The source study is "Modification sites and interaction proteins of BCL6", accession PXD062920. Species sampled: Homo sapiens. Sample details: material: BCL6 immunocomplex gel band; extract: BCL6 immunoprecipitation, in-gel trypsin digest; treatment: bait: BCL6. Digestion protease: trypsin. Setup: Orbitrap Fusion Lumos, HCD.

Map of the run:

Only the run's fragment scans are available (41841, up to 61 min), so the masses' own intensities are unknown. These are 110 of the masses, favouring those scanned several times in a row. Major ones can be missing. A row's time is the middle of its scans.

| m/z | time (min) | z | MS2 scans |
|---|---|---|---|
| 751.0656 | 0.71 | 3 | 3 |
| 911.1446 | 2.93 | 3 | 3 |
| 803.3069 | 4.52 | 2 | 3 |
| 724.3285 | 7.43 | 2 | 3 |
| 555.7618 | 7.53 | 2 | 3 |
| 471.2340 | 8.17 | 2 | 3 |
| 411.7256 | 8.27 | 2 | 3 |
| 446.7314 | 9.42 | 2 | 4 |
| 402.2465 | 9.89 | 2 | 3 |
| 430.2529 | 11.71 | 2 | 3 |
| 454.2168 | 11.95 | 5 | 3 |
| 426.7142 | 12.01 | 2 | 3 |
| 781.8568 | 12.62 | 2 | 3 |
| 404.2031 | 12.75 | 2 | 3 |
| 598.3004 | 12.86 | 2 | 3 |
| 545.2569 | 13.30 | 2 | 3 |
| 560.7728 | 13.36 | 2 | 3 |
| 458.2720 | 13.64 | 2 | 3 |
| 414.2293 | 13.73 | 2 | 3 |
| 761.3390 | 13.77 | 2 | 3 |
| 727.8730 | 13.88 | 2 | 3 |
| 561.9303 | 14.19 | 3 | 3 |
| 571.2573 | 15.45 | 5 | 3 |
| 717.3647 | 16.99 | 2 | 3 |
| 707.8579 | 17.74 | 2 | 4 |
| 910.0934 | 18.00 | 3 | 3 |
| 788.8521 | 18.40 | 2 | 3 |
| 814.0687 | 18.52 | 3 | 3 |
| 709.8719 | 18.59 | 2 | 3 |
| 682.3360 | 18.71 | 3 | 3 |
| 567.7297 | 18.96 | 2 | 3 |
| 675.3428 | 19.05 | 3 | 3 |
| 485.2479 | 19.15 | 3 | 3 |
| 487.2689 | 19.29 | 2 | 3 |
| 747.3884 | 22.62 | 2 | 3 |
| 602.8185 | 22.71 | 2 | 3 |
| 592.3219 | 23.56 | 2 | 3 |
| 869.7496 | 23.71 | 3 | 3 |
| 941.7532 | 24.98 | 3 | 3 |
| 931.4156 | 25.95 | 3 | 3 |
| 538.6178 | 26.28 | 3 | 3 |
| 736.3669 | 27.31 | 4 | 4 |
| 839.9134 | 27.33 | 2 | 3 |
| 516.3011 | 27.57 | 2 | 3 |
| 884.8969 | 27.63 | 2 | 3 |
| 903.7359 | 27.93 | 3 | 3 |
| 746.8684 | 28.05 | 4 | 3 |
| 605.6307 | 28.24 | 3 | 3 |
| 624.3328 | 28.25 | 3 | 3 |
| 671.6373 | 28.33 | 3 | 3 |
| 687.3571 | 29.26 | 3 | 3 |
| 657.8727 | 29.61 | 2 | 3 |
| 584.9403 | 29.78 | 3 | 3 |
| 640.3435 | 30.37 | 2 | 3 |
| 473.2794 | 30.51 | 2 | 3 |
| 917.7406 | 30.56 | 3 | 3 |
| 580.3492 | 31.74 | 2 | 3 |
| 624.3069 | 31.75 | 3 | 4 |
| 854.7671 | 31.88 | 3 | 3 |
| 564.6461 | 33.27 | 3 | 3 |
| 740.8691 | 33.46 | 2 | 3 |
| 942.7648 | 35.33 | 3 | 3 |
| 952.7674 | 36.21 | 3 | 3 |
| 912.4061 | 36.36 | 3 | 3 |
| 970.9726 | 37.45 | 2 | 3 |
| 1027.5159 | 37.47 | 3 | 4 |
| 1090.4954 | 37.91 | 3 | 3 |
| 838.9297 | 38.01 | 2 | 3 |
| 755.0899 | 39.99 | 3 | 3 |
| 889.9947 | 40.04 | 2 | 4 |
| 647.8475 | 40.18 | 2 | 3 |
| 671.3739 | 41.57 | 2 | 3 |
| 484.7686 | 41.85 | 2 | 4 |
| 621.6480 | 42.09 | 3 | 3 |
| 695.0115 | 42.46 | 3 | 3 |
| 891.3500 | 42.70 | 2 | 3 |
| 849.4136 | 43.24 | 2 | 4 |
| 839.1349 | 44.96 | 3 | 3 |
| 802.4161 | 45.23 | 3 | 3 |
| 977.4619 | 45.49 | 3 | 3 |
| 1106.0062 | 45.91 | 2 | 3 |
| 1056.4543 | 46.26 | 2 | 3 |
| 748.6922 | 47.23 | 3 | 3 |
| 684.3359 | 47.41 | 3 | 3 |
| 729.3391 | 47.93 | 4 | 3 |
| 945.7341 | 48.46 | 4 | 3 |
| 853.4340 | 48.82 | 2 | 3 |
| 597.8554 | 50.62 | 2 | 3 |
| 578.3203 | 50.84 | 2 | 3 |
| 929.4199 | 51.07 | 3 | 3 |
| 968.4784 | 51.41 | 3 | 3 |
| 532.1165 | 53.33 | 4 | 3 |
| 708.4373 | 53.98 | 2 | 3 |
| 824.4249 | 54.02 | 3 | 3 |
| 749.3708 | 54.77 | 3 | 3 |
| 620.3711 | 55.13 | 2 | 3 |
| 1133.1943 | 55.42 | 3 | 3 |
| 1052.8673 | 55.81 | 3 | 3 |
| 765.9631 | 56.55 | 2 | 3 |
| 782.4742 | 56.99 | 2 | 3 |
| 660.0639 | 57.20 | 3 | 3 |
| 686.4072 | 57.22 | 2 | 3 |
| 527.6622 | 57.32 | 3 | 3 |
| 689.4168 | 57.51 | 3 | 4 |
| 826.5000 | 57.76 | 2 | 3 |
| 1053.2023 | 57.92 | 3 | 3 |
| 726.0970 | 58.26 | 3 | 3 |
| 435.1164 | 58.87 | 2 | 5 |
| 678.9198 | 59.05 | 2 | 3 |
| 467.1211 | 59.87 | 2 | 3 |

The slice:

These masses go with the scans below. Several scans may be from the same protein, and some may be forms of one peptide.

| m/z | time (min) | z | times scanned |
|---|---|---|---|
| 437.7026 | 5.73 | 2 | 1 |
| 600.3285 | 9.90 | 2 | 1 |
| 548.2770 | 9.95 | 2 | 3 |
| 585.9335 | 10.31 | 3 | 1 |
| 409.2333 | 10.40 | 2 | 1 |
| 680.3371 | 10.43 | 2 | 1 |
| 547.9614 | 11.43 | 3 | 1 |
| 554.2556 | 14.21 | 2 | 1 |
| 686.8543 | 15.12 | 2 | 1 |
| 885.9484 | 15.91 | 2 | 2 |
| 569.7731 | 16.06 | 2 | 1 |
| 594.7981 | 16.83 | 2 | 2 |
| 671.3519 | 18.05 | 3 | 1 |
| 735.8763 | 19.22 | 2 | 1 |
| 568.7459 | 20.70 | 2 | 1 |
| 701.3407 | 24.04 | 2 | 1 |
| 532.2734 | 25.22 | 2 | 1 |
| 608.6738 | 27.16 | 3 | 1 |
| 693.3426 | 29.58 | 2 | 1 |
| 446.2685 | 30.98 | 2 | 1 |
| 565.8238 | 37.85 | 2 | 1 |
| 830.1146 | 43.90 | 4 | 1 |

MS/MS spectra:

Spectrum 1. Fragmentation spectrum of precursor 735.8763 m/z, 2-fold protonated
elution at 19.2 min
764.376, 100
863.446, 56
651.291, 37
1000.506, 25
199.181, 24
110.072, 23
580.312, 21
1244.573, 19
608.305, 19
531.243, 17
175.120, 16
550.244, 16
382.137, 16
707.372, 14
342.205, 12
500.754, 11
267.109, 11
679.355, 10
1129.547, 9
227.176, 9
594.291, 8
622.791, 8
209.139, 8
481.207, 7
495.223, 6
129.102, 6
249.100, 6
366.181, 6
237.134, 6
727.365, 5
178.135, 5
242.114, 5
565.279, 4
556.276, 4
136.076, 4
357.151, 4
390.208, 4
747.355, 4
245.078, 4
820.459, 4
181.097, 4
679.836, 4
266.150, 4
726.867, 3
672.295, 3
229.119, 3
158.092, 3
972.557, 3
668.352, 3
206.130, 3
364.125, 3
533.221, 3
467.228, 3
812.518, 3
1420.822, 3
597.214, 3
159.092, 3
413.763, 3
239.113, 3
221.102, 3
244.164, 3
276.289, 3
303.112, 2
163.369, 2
Marked peaks: 110.072: imm. H | 158.092: y1-NH3 | 175.120: y1 | 199.181: a2 | 209.139: internal HV-CO | 227.176: b2 | 229.119: internal LD | 237.134: internal HV | 239.113: internal EH-CO | 245.078: internal DE | 249.100: internal EH-H2O | 267.109: internal EH | 342.205: b3 | 364.125: internal DEH-H2O | 366.181: internal EHV | 382.137: internal DEH | 390.208: y3 | 481.207: internal DEHV | 495.223: internal LDEH | 500.754: y8++ | 533.221: y4-NH3 | 550.244: y4 | 556.276: y9-H2O++ | 565.279: y9++ | 580.312: a5 | 608.305: b5 | 622.791: y10++ | 651.291: y5 | 707.372: b6 | 726.867: parent-H2O++ | 727.365: parent-NH3++ | 747.355: y6-NH3 | 764.376: y6 | 820.459: b7 | 863.446: y7 | 1000.506: y8 | 1129.547: y9 | 1244.573: y10
Likeliest peptide: LLDEHVLTC[+57.0215]TNR
Probability correct: 90%
Source protein: Zinc finger and BTB domain-containing protein 1 (ZBTB1, Q9Y2K1)

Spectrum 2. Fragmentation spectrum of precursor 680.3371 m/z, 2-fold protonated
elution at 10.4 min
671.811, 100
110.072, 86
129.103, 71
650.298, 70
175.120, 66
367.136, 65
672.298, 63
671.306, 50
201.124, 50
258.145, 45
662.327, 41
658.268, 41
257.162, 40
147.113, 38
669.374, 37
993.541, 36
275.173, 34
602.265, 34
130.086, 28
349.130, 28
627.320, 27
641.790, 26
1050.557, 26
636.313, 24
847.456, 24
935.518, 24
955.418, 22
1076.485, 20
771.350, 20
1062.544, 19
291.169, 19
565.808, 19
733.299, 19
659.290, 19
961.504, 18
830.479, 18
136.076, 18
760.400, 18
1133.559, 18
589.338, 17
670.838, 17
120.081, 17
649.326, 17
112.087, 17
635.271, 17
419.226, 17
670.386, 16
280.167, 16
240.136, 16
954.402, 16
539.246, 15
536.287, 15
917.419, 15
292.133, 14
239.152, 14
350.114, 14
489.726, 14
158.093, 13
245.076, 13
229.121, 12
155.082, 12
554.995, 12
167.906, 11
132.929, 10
Marked peaks: 110.072: imm. H | 129.103: y1-H2O | 130.086: y1-NH3 | 136.076: imm. Y | 147.113: y1 | 257.162: y2-H2O | 258.145: y2-NH3 | 275.173: y2 | 349.130: b3-H2O | 350.114: b3-NH3 | 367.136: b3 | 565.808: y9++ | 589.338: y5 | 658.268: b5 | 671.811: parent-NH3++ | 771.350: b6 | 830.479: y7 | 954.402: b8-H2O | 993.541: y8
Likeliest peptide: DNHYQINSIQK
Probability correct: 99%
Source protein: Zinc finger and BTB domain-containing protein 1 (ZBTB1, Q9Y2K1)

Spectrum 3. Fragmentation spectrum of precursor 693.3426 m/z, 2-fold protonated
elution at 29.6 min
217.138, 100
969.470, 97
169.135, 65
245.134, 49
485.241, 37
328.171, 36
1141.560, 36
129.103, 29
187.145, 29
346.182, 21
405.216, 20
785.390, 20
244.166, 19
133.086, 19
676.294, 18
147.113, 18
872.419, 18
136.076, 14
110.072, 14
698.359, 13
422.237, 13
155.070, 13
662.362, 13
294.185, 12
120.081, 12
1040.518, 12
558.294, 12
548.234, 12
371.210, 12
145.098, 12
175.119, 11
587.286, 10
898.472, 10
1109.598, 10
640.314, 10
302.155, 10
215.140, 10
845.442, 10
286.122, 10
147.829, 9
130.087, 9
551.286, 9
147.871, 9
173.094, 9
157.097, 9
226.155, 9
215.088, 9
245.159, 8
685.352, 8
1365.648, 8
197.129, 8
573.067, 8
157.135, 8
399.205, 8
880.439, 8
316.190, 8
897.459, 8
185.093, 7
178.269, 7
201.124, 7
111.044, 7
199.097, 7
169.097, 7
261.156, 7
Marked peaks: 120.081: imm. F | 129.103: y1-H2O | 130.087: y1-NH3 | 145.098: internal TA-CO | 147.113: y1 | 157.097: internal PS-CO | 169.097: internal AP | 173.094: internal TA | 185.093: internal PS | 217.138: a2 | 245.134: b2 | 294.185: y2 | 328.171: b3-H2O | 346.182: b3 | 399.205: b4-H2O | 405.216: y3-NH3 | 422.237: y3 | 485.241: y8++ | 551.286: y4 | 676.294: internal PSSFEQ | 698.359: y5 | 785.390: y6 | 872.419: y7 | 969.470: y8 | 1040.518: y9 | 1141.560: y10
Likeliest peptide: IMTAPSSFEQFK
Probability correct: 99%
Source protein: Zinc finger and BTB domain-containing protein 1 (ZBTB1, Q9Y2K1)

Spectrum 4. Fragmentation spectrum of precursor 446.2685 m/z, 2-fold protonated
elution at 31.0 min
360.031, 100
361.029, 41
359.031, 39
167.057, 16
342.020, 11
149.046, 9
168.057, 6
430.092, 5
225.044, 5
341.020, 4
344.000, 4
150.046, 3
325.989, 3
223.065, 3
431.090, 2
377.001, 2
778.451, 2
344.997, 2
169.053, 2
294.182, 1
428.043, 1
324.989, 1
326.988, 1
Marked peaks: 294.182: y2 | 778.451: y8
Likeliest peptide: IGGISGIFK
Probability correct: 90%
Source protein: Lariat debranching enzyme (DBR1, Q9UK59)

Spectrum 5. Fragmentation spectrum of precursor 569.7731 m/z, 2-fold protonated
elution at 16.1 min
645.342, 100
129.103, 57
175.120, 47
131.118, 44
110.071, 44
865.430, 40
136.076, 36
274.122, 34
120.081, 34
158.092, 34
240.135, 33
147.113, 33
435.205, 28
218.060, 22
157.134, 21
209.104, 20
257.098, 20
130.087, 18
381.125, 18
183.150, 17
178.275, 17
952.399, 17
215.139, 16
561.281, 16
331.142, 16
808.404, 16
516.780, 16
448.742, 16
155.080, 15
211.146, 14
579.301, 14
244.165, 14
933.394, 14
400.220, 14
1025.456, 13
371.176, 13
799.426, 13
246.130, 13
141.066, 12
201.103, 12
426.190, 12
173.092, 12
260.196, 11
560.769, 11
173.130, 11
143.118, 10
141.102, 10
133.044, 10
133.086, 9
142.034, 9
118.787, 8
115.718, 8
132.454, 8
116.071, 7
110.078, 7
Marked peaks: 129.103: y1-H2O | 130.087: y1-NH3 | 133.044: imm. C(cam) | 136.076: imm. Y | 147.113: y1 | 246.130: a2 | 274.122: b2 | 331.142: b3 | 371.176: internal PLC[+57.0215] | 381.125: internal C[+57.0215]GY | 435.205: y3 | 560.769: parent-H2O++ | 645.342: y5 | 808.404: y6 | 865.430: y7 | 1025.456: y8
Likeliest peptide: LC[+57.0215]GYPLC[+57.0215]QK
Probability correct: 99%
Source protein: Putative RNA polymerase II subunit B1 CTD phosphatase RPAP2 (RPAP2, Q8IXW5)

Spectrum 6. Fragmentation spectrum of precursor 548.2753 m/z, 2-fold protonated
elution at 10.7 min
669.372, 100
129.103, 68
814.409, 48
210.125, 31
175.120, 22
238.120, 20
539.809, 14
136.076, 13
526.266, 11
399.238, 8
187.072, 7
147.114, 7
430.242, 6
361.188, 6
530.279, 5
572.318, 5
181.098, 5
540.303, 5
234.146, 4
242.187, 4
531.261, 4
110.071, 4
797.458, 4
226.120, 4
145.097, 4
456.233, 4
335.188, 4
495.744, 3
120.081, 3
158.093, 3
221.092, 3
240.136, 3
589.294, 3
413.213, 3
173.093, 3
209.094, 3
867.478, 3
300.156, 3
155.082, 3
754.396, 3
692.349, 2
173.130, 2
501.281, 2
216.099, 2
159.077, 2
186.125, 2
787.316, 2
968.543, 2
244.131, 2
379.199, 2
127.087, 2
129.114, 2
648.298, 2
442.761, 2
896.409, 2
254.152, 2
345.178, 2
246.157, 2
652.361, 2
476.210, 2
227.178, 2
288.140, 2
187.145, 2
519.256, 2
Marked peaks: 129.114: imm. R | 136.076: imm. Y | 158.093: y1-NH3 | 175.120: y1 | 361.188: y3 | 379.199: b3 | 476.210: y4 | 589.294: y5
Likeliest peptide: KSYQIDADR
Probability correct: 90%
Source protein: AMP deaminase 1 (AMPD1, P23109)

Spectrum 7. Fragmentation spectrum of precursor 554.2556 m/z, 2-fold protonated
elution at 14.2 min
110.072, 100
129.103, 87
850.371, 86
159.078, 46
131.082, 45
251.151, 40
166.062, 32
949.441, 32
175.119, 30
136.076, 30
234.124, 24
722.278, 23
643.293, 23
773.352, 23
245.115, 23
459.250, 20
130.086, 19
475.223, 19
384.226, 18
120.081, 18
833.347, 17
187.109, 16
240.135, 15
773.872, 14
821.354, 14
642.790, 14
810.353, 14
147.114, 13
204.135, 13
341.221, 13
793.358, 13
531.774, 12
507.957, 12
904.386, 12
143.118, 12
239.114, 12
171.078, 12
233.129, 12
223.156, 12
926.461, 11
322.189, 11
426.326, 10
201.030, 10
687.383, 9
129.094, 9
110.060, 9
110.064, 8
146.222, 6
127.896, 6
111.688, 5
Marked peaks: 120.081: imm. F | 129.103: y1-H2O | 130.086: y1-NH3 | 131.082: a2 | 136.076: imm. Y | 147.114: y1 | 159.078: b2 | 187.109: y2-NH3 | 204.135: y2 | 240.135: b3-H2O | 475.223: y8++ | 793.358: y6 | 833.347: y7-NH3 | 850.371: y7 | 904.386: b8 | 949.441: y8
Likeliest peptide: SAVGFEYQGK plus a sodium ion in place of a proton (+21.982 Da), site not determined
Probability correct: 90%
Source protein: Src substrate cortactin (CTTN, Q14247)

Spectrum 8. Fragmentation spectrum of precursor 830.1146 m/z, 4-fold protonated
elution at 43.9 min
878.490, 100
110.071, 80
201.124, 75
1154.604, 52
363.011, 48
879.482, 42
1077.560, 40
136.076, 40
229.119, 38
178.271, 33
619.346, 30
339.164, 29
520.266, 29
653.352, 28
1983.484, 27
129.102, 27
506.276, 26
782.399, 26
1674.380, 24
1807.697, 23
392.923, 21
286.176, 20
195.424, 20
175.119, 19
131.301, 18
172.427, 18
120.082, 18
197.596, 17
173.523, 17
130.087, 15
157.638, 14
Marked peaks: nothing assigned
Likeliest peptide: no reliable match

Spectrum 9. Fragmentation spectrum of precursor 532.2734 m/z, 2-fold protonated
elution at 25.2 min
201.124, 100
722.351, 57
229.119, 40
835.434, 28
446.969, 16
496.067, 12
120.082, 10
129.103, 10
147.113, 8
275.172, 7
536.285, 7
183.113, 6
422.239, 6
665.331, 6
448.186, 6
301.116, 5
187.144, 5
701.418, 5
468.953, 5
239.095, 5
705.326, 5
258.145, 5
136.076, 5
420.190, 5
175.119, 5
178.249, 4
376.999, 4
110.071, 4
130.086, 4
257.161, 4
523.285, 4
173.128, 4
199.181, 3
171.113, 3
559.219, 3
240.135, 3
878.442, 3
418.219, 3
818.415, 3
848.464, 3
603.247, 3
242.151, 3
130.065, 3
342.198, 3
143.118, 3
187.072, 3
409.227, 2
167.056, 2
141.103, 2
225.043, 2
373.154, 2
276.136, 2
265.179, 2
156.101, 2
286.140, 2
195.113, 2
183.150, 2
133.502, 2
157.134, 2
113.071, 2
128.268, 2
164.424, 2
Marked peaks: 120.082: imm. F | 129.103: y1-H2O | 130.086: y1-NH3 | 143.118: internal LG-CO | 147.113: y1 | 171.113: internal LG | 187.072: internal GE | 201.124: a2 | 229.119: b2 | 257.161: y2-H2O | 258.145: y2-NH3 | 275.172: y2 | 276.136: internal FQ | 301.116: internal GEN | 342.198: b3 | 418.219: y7++ | 422.239: y3 | 448.186: internal GENF | 536.285: y4 | 665.331: y5 | 705.326: y6-NH3 | 722.351: y6 | 818.415: y7-NH3 | 835.434: y7
Likeliest peptide: DLLGENFQK
Probability correct: 99%
Source protein: E3 ubiquitin-protein ligase ZNF598 (ZNF598, Q86UK7)

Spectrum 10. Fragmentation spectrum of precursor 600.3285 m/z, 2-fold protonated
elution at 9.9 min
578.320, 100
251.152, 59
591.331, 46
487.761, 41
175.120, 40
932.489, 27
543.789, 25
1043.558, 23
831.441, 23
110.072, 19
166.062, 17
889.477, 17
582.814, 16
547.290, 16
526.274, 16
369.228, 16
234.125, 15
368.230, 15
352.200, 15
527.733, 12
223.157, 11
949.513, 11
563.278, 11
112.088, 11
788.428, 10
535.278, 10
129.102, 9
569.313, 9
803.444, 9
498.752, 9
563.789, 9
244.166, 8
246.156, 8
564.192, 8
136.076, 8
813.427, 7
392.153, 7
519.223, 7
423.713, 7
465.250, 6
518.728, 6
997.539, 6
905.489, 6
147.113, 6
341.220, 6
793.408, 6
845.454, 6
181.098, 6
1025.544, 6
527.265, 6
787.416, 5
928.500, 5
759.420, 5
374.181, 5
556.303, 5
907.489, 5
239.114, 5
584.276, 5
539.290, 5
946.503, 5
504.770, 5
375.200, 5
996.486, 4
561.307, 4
Marked peaks: 110.072: imm. H | 112.088: imm. R-NH3 | 175.120: y1 | 223.157: a2 | 251.152: b2 | 352.200: y3-NH3 | 369.228: y3 | 591.331: parent-H2O++ | 803.444: a8 | 813.427: b8-H2O | 831.441: b8 | 928.500: b9 | 932.489: y9-NH3 | 949.513: y9 | 1025.544: b10
Likeliest peptide: HLDSPPAIPPR
Probability correct: 35%
Source protein: Son of sevenless homolog 1 (SOS1, Q07889), if the peptide is right

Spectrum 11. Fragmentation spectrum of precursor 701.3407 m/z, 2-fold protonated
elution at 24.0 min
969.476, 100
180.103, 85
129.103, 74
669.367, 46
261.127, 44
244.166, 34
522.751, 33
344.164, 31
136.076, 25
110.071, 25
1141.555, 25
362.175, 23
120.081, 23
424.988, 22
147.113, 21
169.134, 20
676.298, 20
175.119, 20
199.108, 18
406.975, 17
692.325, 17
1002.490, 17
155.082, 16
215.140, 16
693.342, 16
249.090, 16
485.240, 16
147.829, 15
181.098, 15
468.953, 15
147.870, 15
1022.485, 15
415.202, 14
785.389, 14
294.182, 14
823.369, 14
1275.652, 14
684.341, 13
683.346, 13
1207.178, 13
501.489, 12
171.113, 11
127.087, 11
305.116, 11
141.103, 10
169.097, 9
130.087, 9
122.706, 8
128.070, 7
Against scan 3, the neutral mass is about 16.00 Da heavier. Recurring here: that scan's y1, y2, y6, y8, y8++ and y10. Moved by the same mass: scan 3's b2 to 261.127, b3 to 362.175.
Marked peaks: 120.081: imm. F | 129.103: y1-H2O | 130.087: y1-NH3 | 147.113: y1 | 261.127: b2 | 294.182: y2 | 344.164: b3-H2O | 362.175: b3 | 415.202: b4-H2O | 485.240: y8++ | 676.298: internal PSSFEQ | 785.389: y6 | 969.476: y8 | 1022.485: y9-H2O | 1141.555: y10
Likeliest peptide: IM[+15.9949]TAPSSFEQFK
Probability correct: 99%
Source protein: Zinc finger and BTB domain-containing protein 1 (ZBTB1, Q9Y2K1)

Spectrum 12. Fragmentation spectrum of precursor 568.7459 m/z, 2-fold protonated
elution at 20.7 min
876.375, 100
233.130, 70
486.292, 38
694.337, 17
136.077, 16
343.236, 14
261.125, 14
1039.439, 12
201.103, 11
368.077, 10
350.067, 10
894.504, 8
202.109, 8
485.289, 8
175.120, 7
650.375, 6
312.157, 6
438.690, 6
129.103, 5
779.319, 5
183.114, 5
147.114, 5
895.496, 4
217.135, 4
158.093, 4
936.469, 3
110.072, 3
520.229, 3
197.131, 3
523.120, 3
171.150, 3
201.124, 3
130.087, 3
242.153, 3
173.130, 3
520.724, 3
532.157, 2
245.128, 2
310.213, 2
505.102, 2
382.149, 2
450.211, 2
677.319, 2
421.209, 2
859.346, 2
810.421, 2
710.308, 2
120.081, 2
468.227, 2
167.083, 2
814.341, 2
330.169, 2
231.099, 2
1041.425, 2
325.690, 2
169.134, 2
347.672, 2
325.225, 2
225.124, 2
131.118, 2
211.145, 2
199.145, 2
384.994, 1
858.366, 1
Marked peaks: 129.103: y1-H2O | 130.087: y1-NH3 | 136.077: imm. Y | 147.114: y1 | 233.130: a2 | 261.125: b2 | 438.690: y6++ | 859.346: y6-NH3 | 876.375: y6 | 1039.439: y7
Likeliest peptide: PYC[+57.0215]YGYWK
Probability correct: 30%
Source protein: Pre-mRNA-processing factor 39 (PRPF39, Q86UA1), if the peptide is right

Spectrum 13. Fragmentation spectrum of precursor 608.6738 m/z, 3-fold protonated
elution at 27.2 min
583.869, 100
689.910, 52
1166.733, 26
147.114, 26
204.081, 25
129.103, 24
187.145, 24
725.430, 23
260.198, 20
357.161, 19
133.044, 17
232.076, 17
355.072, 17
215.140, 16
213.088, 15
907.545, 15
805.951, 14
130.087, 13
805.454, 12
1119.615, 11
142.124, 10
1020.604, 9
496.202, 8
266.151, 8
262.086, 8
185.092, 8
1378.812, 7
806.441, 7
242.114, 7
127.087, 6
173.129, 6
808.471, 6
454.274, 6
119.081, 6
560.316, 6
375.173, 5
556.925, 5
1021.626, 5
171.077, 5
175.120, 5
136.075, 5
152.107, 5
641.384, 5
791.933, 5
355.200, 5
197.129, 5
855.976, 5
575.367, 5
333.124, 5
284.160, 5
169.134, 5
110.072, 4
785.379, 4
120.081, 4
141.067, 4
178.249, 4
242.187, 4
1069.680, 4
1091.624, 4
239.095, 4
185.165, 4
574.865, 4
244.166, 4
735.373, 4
Marked peaks: 129.103: y1-H2O | 130.087: y1-NH3 | 133.044: imm. C(cam) | 147.114: y1 | 185.092: internal PS | 187.145: a2 | 197.129: b2-H2O | 204.081: internal C[+57.0215]A-CO | 213.088: internal PD | 215.140: b2 | 232.076: internal C[+57.0215]A | 242.187: y2-H2O | 260.198: y2 | 262.086: internal TC[+57.0215] | 333.124: internal TC[+57.0215]A | 357.161: b3-H2O | 375.173: b3 | 574.865: y11-H2O++ | 575.367: y11-H2O++ 13C | 583.869: y11++ | 641.384: y12++ | 689.910: y13++ | 725.430: y14++ | 855.976: y16++ | 1069.680: y10 | 1166.733: y11 | 1378.812: y13
Likeliest peptide: LTC[+57.0215]APDPSTVRPVAVLK
Probability correct: 99%
Source protein: Leukocyte receptor cluster member 8 (LENG8, Q96PV6)

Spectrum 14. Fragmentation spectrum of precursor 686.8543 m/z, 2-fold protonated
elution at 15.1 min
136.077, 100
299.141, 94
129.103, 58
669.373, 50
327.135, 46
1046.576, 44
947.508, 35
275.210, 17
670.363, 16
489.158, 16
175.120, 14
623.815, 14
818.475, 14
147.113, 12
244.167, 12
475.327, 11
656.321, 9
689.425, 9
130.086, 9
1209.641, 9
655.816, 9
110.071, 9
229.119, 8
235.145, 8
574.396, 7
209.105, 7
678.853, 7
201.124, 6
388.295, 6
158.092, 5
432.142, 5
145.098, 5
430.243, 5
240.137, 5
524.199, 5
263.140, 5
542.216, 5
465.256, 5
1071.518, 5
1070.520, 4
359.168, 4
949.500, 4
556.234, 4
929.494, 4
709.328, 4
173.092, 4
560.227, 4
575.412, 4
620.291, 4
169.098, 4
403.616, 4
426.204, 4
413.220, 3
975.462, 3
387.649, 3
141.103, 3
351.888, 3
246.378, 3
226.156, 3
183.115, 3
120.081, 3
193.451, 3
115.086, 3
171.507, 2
Marked peaks: 129.103: y1-H2O | 130.086: y1-NH3 | 136.077: imm. Y | 147.113: y1 | 183.115: internal SI-H2O | 201.124: internal SI | 229.119: internal VE | 235.145: internal YV-CO | 263.140: internal YV | 275.210: y2 | 299.141: a2 | 327.135: b2 | 388.295: y3 | 426.204: b3 | 465.256: y8-H2O++ | 475.327: y4 | 574.396: y5 | 689.425: y6 | 818.475: y7 | 929.494: y8-H2O | 947.508: y8 | 1046.576: y9 | 1209.641: y10
Likeliest peptide: YYVEEDVSIKK
Probability correct: 99%
Source protein: Zinc finger and BTB domain-containing protein 1 (ZBTB1, Q9Y2K1)

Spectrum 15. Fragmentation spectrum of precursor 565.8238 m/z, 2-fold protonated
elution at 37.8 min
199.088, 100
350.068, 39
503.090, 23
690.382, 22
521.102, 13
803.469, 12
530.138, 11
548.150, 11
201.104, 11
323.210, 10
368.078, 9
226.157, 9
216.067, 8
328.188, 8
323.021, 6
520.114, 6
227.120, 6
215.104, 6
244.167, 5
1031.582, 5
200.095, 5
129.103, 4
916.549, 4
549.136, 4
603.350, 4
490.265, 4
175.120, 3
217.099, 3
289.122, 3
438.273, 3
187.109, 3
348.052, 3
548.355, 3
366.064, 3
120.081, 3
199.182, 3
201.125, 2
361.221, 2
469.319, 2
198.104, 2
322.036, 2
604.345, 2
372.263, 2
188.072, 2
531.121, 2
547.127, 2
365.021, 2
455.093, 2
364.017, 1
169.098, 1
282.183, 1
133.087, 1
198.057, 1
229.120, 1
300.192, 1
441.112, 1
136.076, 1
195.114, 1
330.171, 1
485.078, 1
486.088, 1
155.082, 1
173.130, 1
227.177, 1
Marked peaks: 175.120: y1 | 187.109: a2 | 215.104: b2 | 300.192: a3 | 328.188: b3 | 361.221: y3 | 490.265: y4 | 603.350: y5 | 690.382: y6 | 803.469: y7 | 916.549: y8 | 1031.582: y9
Likeliest peptide: VDLLSLEVSR
Probability correct: 99%
Source protein: BEN domain-containing protein 3 (BEND3, Q5T5X7)

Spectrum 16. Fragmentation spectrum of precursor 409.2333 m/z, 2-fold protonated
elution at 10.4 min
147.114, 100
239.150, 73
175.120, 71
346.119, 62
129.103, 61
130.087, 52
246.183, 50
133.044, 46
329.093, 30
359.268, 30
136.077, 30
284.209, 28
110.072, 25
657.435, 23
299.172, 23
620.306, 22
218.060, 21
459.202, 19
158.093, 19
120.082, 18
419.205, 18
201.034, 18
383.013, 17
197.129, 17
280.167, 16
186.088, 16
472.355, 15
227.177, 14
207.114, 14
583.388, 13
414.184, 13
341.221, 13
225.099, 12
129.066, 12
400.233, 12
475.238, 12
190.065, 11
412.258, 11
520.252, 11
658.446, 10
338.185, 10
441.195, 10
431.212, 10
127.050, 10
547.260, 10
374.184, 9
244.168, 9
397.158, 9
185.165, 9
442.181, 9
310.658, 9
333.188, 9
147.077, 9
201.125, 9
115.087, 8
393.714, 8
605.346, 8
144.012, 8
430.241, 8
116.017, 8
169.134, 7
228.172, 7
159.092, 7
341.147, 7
Marked peaks: 129.103: y1-H2O | 130.087: y1-NH3 | 133.044: a1 | 147.114: y1 | 190.065: a2 | 218.060: b2 | 228.172: y2-H2O | 246.183: y2 | 299.172: internal GQI | 329.093: b3-NH3 | 346.119: b3 | 359.268: y3 | 400.233: parent-H2O++ | 412.258: internal GQIL | 431.212: a4 | 441.195: b4-H2O | 442.181: b4-NH3 | 459.202: b4 | 472.355: y4 | 583.388: y5-NH3 | 657.435: y6
Likeliest peptide: C[+57.0215]GQILVK
Probability correct: 99%
Source protein: Zinc finger and BTB domain-containing protein 1 (ZBTB1, Q9Y2K1)

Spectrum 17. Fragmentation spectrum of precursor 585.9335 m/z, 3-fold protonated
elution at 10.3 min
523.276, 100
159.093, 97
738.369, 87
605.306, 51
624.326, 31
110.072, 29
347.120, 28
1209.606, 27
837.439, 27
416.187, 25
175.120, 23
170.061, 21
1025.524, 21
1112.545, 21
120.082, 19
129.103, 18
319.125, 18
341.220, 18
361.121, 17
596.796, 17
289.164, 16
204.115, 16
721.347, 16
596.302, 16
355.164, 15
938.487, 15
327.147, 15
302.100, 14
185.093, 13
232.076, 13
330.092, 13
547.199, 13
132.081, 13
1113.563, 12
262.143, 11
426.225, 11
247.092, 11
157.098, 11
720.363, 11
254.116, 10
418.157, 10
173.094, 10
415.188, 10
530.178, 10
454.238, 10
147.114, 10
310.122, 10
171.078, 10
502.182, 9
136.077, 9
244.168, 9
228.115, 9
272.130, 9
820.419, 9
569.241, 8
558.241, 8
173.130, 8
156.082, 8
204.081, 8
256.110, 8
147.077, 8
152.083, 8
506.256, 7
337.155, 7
Marked peaks: 110.072: imm. H | 157.098: internal PS-CO | 159.093: imm. W | 175.120: y1 | 185.093: internal PS | 204.081: internal C[+57.0215]A-CO | 232.076: internal C[+57.0215]A | 262.143: y4++ | 289.164: y2 | 319.125: a2 | 347.120: b2 | 361.121: internal C[+57.0215]AE | 418.157: b3 | 426.225: y3 | 506.256: y4-NH3 | 523.276: y4 | 547.199: b4 | 596.302: y11-H2O++ | 596.796: y11-NH3++ | 605.306: y11++ | 624.326: y5 | 720.363: y6-H2O | 721.347: y6-NH3 | 738.369: y6 | 820.419: y7-NH3 | 837.439: y7 | 938.487: y8 | 1025.524: y9 | 1112.545: y10 | 1209.606: y11
Likeliest peptide: WC[+57.0215]AEPSSTVNTPHNR
Probability correct: 99%
Source protein: Zinc finger and BTB domain-containing protein 1 (ZBTB1, Q9Y2K1)

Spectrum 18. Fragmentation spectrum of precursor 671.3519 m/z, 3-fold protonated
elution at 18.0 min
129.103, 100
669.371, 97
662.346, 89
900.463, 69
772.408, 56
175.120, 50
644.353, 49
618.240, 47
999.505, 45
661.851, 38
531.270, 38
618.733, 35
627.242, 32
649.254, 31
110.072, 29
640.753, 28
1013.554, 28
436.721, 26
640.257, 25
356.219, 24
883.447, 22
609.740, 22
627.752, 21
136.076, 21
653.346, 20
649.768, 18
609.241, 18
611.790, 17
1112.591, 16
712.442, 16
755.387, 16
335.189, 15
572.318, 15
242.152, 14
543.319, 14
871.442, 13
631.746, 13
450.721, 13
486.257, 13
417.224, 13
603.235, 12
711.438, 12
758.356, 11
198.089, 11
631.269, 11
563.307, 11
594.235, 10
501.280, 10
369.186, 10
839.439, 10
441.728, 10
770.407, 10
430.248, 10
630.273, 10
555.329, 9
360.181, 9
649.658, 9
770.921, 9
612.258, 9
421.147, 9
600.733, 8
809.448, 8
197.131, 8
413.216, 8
Marked peaks: 110.072: imm. H | 136.076: imm. Y | 175.120: y1 | 242.152: b2 | 360.181: b7-H2O++ | 369.186: b7++ | 417.224: y3 | 450.721: b8++ | 531.270: y4 | 563.307: b5 | 644.353: y5 | 755.387: y6-NH3 | 772.408: y6 | 883.447: y7-NH3 | 900.463: y7 | 999.505: b9 | 1013.554: y8 | 1112.591: b10
Likeliest peptide: [+42.0106]-AKPSHSSYVLQQLNNQR
Probability correct: 90%
Source protein: Zinc finger and BTB domain-containing protein 1 (ZBTB1, Q9Y2K1)

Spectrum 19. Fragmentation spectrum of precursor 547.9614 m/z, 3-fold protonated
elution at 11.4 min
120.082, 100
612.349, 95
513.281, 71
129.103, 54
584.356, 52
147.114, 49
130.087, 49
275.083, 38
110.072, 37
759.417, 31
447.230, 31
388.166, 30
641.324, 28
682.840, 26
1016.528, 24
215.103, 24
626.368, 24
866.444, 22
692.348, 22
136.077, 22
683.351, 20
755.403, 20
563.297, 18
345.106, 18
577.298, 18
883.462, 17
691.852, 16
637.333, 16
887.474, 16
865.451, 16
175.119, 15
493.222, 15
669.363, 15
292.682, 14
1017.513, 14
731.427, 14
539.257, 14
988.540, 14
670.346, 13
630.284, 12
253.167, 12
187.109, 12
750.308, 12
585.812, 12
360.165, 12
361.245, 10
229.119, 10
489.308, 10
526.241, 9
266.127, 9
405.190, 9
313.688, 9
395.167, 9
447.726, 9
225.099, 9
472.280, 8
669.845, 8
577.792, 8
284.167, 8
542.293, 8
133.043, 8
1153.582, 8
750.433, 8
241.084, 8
Marked peaks: 110.072: imm. H | 120.082: imm. F | 129.103: y1-H2O | 130.087: y1-NH3 | 147.114: y1 | 253.167: b2-NH3 | 266.127: internal HQ | 313.688: y5++ | 361.245: y3 | 395.167: internal QEH | 472.280: y4-NH3 | 489.308: y4 | 513.281: b4 | 542.293: parent-NH3+++ | 577.298: b9++ | 584.356: a5 | 612.349: b5 | 626.368: y5 | 641.324: b10++ | 682.840: b11-H2O++ | 691.852: b11++ | 692.348: b11++ 13C | 731.427: a6 | 755.403: y6 | 759.417: b6 | 865.451: y7-H2O | 866.444: y7-NH3 | 883.462: y7 | 887.474: b7 | 1016.528: b8 | 1153.582: b9
Likeliest peptide: LRENVFQEHQTLK
Probability correct: 99%
Source protein: Src substrate cortactin (CTTN, Q14247)

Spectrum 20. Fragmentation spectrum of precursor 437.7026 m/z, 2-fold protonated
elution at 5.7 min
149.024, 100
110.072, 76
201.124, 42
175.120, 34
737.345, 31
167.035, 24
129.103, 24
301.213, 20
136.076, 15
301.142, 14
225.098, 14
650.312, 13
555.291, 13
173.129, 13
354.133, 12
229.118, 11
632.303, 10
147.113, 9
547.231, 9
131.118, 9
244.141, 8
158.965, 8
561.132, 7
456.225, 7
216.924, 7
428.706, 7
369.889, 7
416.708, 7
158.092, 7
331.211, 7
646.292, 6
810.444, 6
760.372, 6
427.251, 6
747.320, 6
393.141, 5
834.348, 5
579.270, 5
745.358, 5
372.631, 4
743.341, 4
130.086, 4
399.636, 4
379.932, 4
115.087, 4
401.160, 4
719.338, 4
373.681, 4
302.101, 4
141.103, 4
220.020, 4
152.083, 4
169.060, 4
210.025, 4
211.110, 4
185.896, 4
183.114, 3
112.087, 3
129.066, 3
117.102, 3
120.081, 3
Marked peaks: 110.072: imm. H | 112.087: imm. R-NH3 | 120.081: imm. F | 158.092: y1-NH3 | 175.120: y1 | 225.098: b2 | 579.270: y4 | 650.312: y5 | 719.338: y6-H2O | 737.345: y6
Likeliest peptide: HSAC[+57.0215]PFR
Probability correct: 90%
Source protein: Zinc finger and BTB domain-containing protein 1 (ZBTB1, Q9Y2K1)

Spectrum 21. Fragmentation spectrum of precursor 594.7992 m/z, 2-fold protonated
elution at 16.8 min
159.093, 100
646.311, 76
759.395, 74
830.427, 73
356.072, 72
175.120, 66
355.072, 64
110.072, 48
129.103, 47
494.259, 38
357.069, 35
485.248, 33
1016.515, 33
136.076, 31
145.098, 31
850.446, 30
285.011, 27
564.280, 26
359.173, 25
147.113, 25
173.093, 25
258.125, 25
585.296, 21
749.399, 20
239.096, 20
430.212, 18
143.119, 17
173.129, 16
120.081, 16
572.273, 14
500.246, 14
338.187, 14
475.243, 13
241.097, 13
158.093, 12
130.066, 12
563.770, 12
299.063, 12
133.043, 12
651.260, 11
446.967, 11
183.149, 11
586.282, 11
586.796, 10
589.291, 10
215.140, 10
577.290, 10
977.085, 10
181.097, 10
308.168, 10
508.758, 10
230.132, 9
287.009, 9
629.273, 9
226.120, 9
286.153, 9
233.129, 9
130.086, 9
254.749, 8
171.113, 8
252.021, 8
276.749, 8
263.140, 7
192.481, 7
Marked peaks: 110.072: imm. H | 136.076: imm. Y | 143.119: internal LG-CO | 145.098: a2 | 158.093: y1-NH3 | 159.093: imm. W | 171.113: internal LG | 173.093: b2 | 175.120: y1 | 230.132: internal AW-CO | 258.125: internal AW | 359.173: b3 | 430.212: b4 | 475.243: y3 | 500.246: y8-NH3++ | 508.758: y8++ | 586.282: parent-NH3++ | 589.291: y4 | 646.311: y5 | 759.395: y6 | 830.427: y7 | 1016.515: y8
Likeliest peptide: TAWALGNYHR
Probability correct: 99%
Source protein: Leukocyte receptor cluster member 8 (LENG8, Q96PV6)

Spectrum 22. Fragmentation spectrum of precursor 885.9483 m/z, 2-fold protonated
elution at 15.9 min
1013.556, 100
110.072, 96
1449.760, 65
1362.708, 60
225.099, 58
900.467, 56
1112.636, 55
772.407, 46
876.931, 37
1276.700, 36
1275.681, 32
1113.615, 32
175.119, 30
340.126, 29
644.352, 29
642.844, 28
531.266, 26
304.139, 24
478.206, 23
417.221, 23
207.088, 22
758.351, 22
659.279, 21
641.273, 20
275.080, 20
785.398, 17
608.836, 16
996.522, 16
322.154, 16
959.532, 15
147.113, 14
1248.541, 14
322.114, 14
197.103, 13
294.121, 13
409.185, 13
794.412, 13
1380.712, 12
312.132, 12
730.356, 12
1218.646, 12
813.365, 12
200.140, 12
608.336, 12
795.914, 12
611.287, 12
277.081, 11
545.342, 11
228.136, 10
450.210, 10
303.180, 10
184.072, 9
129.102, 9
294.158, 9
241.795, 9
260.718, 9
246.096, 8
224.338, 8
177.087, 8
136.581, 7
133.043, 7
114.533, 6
Compared with scan 18, this peptide measures about 241.15 Da lighter. Recurring here: that scan's y1, y3, y4, y5, y6, y7 and y8. Shifted by that mass: that scan's b5 to 322.154 (b3 here), b9 to 758.351 (b7 here).
Marked peaks: 110.072: imm. H | 175.119: y1 | 197.103: internal SH-CO | 200.140: internal LN-CO | 207.088: internal SH-H2O | 225.099: internal SH | 228.136: internal LN | 294.121: internal SHS-H2O | 294.158: a3 | 303.180: y2 | 304.139: b3-H2O | 312.132: internal SHS | 322.154: b3 | 409.185: b4 | 417.221: y3 | 478.206: b5-H2O | 531.266: y4 | 641.273: b6-H2O | 644.352: y5 | 659.279: b6 | 730.356: a7 | 758.351: b7 | 772.407: y6 | 785.398: y13-NH3++ | 876.931: parent-H2O++ | 900.467: y7 | 996.522: y8-NH3 | 1013.556: y8 | 1112.636: y9 | 1275.681: y10 | 1362.708: y11 | 1449.760: y12
Likeliest peptide: PSHSSYVLQQLNNQR
Probability correct: 99%
Source protein: Zinc finger and BTB domain-containing protein 1 (ZBTB1, Q9Y2K1)

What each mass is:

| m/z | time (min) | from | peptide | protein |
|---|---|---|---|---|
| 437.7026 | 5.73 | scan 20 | HSAC[+57.0215]PFR | ZBTB1 |
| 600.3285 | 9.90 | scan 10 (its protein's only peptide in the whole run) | HLDSPPAIPPR (only a guess) | SOS1, if the peptide is right (rests on one peptide) |
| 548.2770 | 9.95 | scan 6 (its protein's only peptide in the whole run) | KSYQIDADR | AMPD1 (rests on one peptide) |
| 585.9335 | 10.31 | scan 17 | WC[+57.0215]AEPSSTVNTPHNR | ZBTB1 |
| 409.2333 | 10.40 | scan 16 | C[+57.0215]GQILVK | ZBTB1 |
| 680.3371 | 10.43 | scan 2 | DNHYQINSIQK | ZBTB1 |
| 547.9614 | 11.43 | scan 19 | LRENVFQEHQTLK | CTTN |
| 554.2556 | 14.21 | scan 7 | SAVGFEYQGK and a sodium ion in place of a proton (+21.982 Da), position not fixed by the fragments | CTTN |
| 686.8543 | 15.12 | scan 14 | YYVEEDVSIKK | ZBTB1 |
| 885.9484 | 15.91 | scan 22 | PSHSSYVLQQLNNQR | ZBTB1 |
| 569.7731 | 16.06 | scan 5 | LC[+57.0215]GYPLC[+57.0215]QK | RPAP2 |
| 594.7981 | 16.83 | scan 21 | TAWALGNYHR | LENG8 |
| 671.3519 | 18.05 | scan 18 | [+42.0106]-AKPSHSSYVLQQLNNQR | ZBTB1 |
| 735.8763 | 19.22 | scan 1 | LLDEHVLTC[+57.0215]TNR | ZBTB1 |
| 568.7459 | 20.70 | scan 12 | PYC[+57.0215]YGYWK (only a guess) | PRPF39, if the peptide is right |
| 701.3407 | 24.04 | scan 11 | IM[+15.9949]TAPSSFEQFK | ZBTB1 |
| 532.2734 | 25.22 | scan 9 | DLLGENFQK | ZNF598 |
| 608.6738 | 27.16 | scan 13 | LTC[+57.0215]APDPSTVRPVAVLK | LENG8 |
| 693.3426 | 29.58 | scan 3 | IMTAPSSFEQFK | ZBTB1 |
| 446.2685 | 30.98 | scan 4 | IGGISGIFK | DBR1 |
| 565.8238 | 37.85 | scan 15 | VDLLSLEVSR | BEND3 |
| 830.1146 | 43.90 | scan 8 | no label | - |

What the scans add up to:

- Scans 1, 2, 3, 11, 14, 16, 17, 18, 20 and 22: 9 peptides of Zinc finger and BTB domain-containing protein 1 (ZBTB1, Q9Y2K1). These scans cover residues 2-18, 87-98, 159-173, 230-241, 372-382, 453-459, 513-523 and 529-535 of its 713 residues.
- Scans 7 and 19: 2 peptides of Src substrate cortactin (CTTN, Q14247). These scans cover residues 58-70 and 135-144 of its 550 residues.
- Scans 13 and 21: 2 peptides of Leukocyte receptor cluster member 8 (LENG8, Q96PV6). These scans cover residues 564-580 and 704-713 of its 800 residues.